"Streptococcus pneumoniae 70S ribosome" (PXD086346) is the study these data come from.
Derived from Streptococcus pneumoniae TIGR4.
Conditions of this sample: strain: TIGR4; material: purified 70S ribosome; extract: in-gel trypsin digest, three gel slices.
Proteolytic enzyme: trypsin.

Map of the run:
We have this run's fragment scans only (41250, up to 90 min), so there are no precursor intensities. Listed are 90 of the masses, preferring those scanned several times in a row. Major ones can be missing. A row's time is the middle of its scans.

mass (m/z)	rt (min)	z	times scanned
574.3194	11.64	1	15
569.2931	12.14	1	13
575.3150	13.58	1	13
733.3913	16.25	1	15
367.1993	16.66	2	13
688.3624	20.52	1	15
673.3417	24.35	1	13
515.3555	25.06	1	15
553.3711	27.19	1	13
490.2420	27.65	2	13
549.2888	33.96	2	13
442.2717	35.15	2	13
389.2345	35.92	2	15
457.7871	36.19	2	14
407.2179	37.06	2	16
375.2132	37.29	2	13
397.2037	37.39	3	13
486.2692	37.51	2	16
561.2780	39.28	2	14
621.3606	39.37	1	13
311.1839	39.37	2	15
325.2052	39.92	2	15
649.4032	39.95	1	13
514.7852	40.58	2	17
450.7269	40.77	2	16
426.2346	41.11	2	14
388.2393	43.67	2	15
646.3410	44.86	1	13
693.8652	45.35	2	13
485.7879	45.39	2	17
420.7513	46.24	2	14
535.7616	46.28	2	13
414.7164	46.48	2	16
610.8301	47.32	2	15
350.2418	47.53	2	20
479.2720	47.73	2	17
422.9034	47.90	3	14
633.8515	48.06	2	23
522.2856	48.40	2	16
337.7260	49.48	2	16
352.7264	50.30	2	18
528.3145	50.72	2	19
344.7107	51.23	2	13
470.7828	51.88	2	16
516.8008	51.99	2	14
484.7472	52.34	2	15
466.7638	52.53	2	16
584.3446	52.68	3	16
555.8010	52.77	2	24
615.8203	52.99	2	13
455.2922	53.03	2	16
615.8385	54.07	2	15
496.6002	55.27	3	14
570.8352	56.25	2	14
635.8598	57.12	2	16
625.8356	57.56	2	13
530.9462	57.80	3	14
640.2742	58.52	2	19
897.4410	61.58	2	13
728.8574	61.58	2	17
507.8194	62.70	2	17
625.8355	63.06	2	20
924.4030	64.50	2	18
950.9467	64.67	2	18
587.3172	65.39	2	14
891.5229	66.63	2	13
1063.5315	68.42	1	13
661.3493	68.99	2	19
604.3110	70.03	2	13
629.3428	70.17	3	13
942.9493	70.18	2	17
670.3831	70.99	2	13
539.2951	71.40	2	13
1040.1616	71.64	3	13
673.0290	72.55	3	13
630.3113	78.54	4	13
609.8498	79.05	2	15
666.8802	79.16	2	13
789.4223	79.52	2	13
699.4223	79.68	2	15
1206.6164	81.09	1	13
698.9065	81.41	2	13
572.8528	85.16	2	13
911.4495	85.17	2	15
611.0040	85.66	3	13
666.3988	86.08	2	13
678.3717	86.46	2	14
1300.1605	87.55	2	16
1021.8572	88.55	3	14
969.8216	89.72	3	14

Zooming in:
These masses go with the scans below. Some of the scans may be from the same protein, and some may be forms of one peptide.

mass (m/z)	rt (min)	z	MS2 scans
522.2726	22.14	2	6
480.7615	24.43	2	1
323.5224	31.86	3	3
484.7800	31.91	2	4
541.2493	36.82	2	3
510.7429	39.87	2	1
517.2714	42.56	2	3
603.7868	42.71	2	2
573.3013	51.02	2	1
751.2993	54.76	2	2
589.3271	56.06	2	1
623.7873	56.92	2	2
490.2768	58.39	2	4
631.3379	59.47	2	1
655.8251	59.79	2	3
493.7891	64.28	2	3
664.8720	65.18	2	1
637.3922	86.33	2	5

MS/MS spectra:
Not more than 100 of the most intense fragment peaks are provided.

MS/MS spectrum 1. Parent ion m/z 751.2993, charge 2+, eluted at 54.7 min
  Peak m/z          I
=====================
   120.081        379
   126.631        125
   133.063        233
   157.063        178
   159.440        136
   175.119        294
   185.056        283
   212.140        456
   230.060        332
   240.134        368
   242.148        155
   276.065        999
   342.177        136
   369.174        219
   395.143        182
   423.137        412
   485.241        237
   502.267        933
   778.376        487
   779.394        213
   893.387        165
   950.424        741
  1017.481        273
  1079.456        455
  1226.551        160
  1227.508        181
Peak assignments: [(276.065, "b2"), (502.267, "y4"), (950.424, "y8"), (778.376, "y6"), (1079.456, "y9"), (423.137, "b3"), (120.081, "imm(F)"), (175.119, "y1"), (485.241, "y4-NH3"), (395.143, "a3"), (893.387, "y7"), (1226.551, "y10")]
Best match: C[Carbamidomethyl]DFEGDFEPTER [near certain, 99%]

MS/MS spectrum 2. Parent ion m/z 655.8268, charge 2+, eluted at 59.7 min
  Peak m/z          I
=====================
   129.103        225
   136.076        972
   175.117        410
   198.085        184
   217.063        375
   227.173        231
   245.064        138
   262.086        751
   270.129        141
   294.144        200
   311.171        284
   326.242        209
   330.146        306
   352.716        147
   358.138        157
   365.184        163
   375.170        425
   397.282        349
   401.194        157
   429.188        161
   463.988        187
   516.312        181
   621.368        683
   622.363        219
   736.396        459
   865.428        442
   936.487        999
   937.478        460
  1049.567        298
Peak assignments: [(936.487, "y8"), (136.076, "imm(Y)"), (262.086, "b2"), (621.368, "y5"), (736.396, "y6"), (865.428, "y7"), (375.170, "b3"), (175.117, "y1"), (1049.567, "y9"), (311.171, "b3-CH4SO"), (198.085, "b2-CH4SO"), (429.188, "b4-NH3"), (358.138, "b3-NH3")]
Best match: M[Oxidation]NIAEDALVYR [near certain, 99%]

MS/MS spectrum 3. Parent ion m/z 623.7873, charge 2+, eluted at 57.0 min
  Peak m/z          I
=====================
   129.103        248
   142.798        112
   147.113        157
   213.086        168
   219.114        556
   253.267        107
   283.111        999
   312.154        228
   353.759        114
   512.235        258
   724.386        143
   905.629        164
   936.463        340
Peak assignments: [(283.111, "a2"), (936.463, "y8"), (512.235, "y4"), (129.103, "y1-H2O"), (312.154, "internal PDV"), (213.086, "internal PD"), (147.113, "y1"), (724.386, "y6")]
Best match: M[Oxidation]YPDVLSYDK [very likely, 90%]

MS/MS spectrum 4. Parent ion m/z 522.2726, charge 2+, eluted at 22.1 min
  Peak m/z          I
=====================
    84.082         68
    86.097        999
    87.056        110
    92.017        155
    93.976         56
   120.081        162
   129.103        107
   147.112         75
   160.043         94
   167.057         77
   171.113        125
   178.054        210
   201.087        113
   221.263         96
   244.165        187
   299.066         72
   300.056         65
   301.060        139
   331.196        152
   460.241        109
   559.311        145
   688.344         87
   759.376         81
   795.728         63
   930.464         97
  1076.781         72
Peak assignments: [(86.097, "imm(L/I)"), (244.165, "y2"), (331.196, "y3"), (559.311, "y5"), (171.113, "b2"), (201.087, "internal AE"), (87.056, "imm(N)"), (460.241, "y4"), (129.103, "y1-H2O"), (930.464, "y9"), (688.344, "y6"), (759.376, "y7"), (147.112, "y1"), (84.082, "imm(K-NH3)")]
Best match: IGNAEVESPK [near certain, 99%]

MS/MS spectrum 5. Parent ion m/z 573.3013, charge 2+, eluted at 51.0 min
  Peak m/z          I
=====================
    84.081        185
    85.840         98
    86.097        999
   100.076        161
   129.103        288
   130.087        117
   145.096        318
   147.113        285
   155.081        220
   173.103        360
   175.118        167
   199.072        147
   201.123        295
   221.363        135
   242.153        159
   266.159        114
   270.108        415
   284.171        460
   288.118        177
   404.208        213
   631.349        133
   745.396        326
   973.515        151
Peak assignments: [(86.097, "imm(L/I)"), (284.171, "y2"), (270.108, "b3-H2O"), (745.396, "y6"), (145.096, "a2"), (201.123, "internal SI"), (129.103, "y1-H2O"), (147.113, "y1"), (155.081, "b2-H2O"), (84.081, "imm(K-NH3)"), (288.118, "b3"), (973.515, "y8"), (631.349, "y5"), (130.087, "y1-NH3"), (266.159, "y2-H2O")]
Best match: ATDINFSIHK [near certain, 99%]

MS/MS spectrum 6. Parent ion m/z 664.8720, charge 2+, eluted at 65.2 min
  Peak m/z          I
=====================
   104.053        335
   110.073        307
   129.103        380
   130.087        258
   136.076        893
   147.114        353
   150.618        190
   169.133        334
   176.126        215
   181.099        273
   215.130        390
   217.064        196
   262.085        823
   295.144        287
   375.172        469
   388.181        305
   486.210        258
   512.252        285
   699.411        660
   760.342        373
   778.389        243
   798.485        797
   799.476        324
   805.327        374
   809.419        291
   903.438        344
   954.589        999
Peak assignments: [(954.589, "y9"), (262.085, "b2"), (798.485, "y7"), (699.411, "y6"), (375.172, "b3"), (104.053, "imm(M)")]
Best match: M[Oxidation]NLGVVTVNLPR [very likely, 90%]

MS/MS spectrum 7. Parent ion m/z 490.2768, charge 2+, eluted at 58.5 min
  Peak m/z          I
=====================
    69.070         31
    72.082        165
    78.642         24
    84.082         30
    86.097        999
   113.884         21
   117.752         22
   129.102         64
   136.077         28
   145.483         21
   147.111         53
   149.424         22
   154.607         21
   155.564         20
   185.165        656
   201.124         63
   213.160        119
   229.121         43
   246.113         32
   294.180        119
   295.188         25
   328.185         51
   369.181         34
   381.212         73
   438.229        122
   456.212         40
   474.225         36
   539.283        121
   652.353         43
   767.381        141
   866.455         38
Peak assignments: [(86.097, "imm(L/I)"), (185.165, "a2"), (72.082, "imm(V)"), (767.381, "y7"), (438.229, "y4"), (539.283, "y5"), (213.160, "b2"), (294.180, "y2"), (381.212, "y3"), (129.102, "y1-H2O"), (147.111, "y1"), (328.185, "b3"), (866.455, "y8"), (84.082, "imm(K-NH3)")]
Best match: IVDLTGSFK [near certain, 99%]

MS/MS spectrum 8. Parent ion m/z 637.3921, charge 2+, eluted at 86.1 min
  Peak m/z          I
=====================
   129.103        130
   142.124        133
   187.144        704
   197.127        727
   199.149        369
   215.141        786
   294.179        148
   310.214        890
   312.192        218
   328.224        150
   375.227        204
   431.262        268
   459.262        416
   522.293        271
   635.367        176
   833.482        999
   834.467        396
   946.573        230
Peak assignments: [(833.482, "y7"), (310.214, "b3-H2O"), (215.141, "b2"), (197.127, "b2-H2O"), (187.144, "a2"), (459.262, "internal PTLF"), (522.293, "y4"), (946.573, "y8"), (312.192, "internal LPT"), (375.227, "y3"), (635.367, "y5"), (328.224, "b3"), (129.103, "y1-H2O")]
Best match: ITILPTLFVEK [near certain, 99%]

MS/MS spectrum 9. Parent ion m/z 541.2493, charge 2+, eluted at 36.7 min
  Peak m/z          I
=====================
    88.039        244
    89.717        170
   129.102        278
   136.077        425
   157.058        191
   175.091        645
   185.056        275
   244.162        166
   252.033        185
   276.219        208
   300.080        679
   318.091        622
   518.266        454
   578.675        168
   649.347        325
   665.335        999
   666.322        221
Peak assignments: [(665.335, "y5"), (300.080, "b3-H2O"), (318.091, "b3"), (518.266, "y4"), (185.056, "b2-H2O"), (88.039, "a1")]
Best match: DSDVFNTQR [very likely, 90%]

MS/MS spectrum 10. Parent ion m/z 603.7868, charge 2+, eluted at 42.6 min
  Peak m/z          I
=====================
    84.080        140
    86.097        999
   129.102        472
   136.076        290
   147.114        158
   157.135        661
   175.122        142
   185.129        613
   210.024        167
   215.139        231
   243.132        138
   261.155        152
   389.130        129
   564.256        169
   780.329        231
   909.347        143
Peak assignments: [(86.097, "imm(L/I)"), (157.135, "a2"), (185.129, "b2"), (129.102, "y1-H2O"), (780.329, "y7"), (147.114, "y1"), (261.155, "y2"), (909.347, "y8"), (84.080, "imm(K-NH3)"), (389.130, "internal SEGD")]
Best match: IALESEGDMNK [near certain, 99%]

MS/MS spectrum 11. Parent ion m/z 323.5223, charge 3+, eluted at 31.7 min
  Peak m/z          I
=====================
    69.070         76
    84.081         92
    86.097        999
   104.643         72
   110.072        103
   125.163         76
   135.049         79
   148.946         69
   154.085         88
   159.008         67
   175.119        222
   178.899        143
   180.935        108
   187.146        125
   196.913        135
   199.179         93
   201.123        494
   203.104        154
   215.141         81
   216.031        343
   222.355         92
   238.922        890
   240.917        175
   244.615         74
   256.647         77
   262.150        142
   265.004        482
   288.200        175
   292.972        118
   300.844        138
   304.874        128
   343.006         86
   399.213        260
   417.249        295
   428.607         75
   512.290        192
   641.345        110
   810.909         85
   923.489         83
Peak assignments: [(86.097, "imm(L/I)"), (399.213, "y3"), (175.119, "y1"), (512.290, "y4"), (262.150, "y2"), (641.345, "y5"), (110.072, "imm(H)"), (199.179, "a2"), (256.647, "y4++")]
Best match: IITEIHSR [near certain, 99%]

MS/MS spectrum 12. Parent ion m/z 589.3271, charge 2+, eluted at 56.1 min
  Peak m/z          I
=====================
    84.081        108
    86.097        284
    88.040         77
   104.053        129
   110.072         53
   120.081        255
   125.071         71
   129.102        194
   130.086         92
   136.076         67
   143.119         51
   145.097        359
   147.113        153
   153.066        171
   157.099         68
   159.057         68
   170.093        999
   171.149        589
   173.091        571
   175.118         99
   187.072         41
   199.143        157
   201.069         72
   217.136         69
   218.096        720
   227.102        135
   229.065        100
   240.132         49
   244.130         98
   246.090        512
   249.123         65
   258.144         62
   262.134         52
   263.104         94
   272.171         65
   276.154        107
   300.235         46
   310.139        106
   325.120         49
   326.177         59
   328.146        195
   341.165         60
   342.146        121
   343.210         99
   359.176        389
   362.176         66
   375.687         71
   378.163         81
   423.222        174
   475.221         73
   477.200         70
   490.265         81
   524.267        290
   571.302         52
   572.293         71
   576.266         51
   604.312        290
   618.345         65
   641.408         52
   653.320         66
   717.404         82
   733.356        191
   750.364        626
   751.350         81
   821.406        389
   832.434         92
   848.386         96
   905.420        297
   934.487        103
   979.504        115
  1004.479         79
Peak assignments: [(171.149, "a2"), (86.097, "imm(L/I)"), (120.081, "imm(F)"), (129.102, "y1-H2O"), (199.143, "b2"), (147.113, "y1"), (979.504, "y8"), (84.081, "imm(K-NH3)"), (244.130, "y2-H2O"), (832.434, "y7"), (130.086, "y1-NH3"), (717.404, "y6"), (490.265, "y8++"), (88.040, "imm(D)"), (618.345, "y5"), (262.134, "y2")]
Best match: VVFDVDKIDK [near certain, 99%]
Likely interfering peptide: NMLAPETFEK, 2+, precursor 590.29. Ions: b2 246.090, y2 276.154, b3 359.176, y3 423.222, y4 524.267, y6 750.364, y8 934.487

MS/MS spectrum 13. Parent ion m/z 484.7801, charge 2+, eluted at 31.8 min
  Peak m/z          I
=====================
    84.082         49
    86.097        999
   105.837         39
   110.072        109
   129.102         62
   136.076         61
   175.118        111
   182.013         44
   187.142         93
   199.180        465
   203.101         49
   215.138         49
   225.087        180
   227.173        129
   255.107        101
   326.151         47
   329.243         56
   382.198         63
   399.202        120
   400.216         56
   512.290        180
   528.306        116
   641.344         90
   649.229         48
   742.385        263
Same neutral mass as scan 11, in a different charge state and at about the same time. Recurring here: that scan's y1, y4 and y5.
Peak assignments: [(86.097, "imm(L/I)"), (199.180, "a2"), (742.385, "y6"), (512.290, "y4"), (227.173, "b2"), (175.118, "y1"), (110.072, "imm(H)"), (187.142, "internal IT-CO"), (641.344, "y5"), (215.138, "internal IT")]
Best match: IITEIHSR [near certain, 99%]

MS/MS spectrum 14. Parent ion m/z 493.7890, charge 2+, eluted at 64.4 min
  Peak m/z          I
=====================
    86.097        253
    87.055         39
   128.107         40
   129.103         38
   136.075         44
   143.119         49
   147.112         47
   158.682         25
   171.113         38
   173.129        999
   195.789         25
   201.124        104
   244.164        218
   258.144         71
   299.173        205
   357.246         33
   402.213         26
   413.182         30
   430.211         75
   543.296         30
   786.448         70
Peak assignments: [(173.129, "a2"), (86.097, "imm(L/I)"), (244.164, "y2"), (201.124, "b2"), (430.211, "internal GLQM"), (258.144, "b3"), (786.448, "y7"), (143.119, "internal IG-CO"), (147.112, "y1"), (129.103, "y1-H2O"), (171.113, "internal IG"), (357.246, "y3")]
Best match: SIGLQMLPK [near certain, 99%]

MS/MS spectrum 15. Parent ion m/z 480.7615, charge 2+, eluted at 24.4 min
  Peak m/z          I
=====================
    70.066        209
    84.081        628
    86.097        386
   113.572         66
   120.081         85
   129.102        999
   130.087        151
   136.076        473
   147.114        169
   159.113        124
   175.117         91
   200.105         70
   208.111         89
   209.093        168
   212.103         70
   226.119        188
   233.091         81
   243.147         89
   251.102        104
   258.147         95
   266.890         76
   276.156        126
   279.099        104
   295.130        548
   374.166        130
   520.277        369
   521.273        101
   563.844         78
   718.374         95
Peak assignments: [(129.102, "y1-H2O"), (84.081, "imm(K-NH3)"), (520.277, "y4"), (70.066, "imm(P)"), (226.119, "b2-NH3"), (147.114, "y1"), (130.087, "y1-NH3"), (276.156, "y2"), (521.273, "b5-NH3"), (258.147, "y2-H2O"), (718.374, "y6"), (243.147, "b2"), (120.081, "imm(F)")]
Best match: KNPTPFEK [near certain, 99%]

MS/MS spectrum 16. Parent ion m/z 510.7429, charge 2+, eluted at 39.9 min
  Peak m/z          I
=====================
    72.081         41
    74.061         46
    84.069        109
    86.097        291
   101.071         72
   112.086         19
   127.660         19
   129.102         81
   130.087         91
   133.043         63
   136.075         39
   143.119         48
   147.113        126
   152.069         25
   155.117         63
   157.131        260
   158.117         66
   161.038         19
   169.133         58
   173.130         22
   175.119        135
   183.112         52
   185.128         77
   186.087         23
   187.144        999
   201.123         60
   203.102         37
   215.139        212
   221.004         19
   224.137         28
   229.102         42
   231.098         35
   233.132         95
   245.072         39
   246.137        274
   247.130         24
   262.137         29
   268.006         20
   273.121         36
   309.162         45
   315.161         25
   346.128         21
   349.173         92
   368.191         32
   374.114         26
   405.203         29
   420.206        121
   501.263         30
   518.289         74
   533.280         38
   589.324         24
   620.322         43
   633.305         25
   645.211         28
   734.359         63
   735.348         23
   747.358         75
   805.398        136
Peak assignments: [(86.097, "imm(L/I)"), (175.119, "y1"), (747.358, "y6"), (518.289, "y4"), (133.043, "a1"), (74.061, "imm(T)"), (501.263, "y4-NH3"), (405.203, "y3"), (112.086, "imm(R-NH3)")]
Best match: C[Carbamidomethyl]LNDLTER [very likely, 90%]

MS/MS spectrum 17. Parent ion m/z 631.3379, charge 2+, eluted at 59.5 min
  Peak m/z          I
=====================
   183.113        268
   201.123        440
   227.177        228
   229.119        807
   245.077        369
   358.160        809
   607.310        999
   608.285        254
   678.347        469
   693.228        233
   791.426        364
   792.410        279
Peak assignments: [(607.310, "y5"), (358.160, "b3"), (229.119, "b2"), (678.347, "y6"), (201.123, "a2"), (245.077, "internal DE"), (791.426, "y7"), (227.177, "internal IL")]
Best match: IDEILAPYAEK [near certain, 99%]

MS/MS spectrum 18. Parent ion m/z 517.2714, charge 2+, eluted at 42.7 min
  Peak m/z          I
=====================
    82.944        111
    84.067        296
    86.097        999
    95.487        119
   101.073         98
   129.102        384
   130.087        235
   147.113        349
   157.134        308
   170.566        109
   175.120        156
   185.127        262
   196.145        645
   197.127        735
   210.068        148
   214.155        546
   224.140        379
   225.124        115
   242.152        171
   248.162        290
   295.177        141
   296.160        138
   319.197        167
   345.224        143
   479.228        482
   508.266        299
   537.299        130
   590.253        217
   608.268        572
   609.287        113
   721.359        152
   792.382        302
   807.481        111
Peak assignments: [(86.097, "imm(L/I)"), (608.268, "y5"), (214.155, "a2"), (479.228, "y4"), (129.102, "y1-H2O"), (224.140, "b2-H2O"), (147.113, "y1"), (157.134, "internal LA-CO"), (792.382, "y7"), (508.266, "parent-H2O++"), (248.162, "y2"), (185.127, "internal LA"), (130.087, "y1-NH3"), (590.253, "y5-H2O"), (242.152, "b2"), (319.197, "y3"), (721.359, "y6"), (295.177, "b3-H2O"), (296.160, "b3-NH3"), (537.299, "b5-H2O"), (225.124, "b2-NH3"), (101.073, "a1")]
Best match: QLALEC[Carbamidomethyl]ATK [near certain, 99%]

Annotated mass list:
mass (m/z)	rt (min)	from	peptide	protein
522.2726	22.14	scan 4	IGNAEVESPK	nrdD
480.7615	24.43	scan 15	KNPTPFEK	nrdD
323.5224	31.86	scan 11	IITEIHSR	nrdD
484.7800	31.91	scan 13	IITEIHSR	nrdD
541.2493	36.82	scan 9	DSDVFNTQR	nrdD
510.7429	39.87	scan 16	C[Carbamidomethyl]LNDLTER	nrdD
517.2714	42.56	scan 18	QLALEC[Carbamidomethyl]ATK	nrdD
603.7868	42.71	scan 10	IALESEGDMNK	nrdD
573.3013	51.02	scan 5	ATDINFSIHK	nrdD
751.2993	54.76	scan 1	C[Carbamidomethyl]DFEGDFEPTER	nrdD
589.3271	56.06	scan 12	VVFDVDKIDK	nrdD
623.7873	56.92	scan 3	M[Oxidation]YPDVLSYDK	nrdD
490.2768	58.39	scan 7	IVDLTGSFK	nrdD
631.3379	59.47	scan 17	IDEILAPYAEK	nrdD
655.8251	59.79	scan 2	M[Oxidation]NIAEDALVYR	nrdD
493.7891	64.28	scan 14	SIGLQMLPK	nrdD
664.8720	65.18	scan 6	M[Oxidation]NLGVVTVNLPR	nrdD
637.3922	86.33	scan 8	ITILPTLFVEK	nrdD

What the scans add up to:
- Scans 1, 2, 3, 4, 5, 6, 7, 8, 9, 10, 11, 12, 13, 14, 15, 16, 17 and 18: 17 peptides of Anaerobic ribonucleoside-triphosphate reductase (nrdD, A0A0H2UN67). These scans cover residues 8-18, 24-33, 52-67, 111-120, 136-144, 154-162, 204-213, 242-252, 366-374, 376-394, 419-441, 450-460, 597-604 and 662-673 of its 735 residues.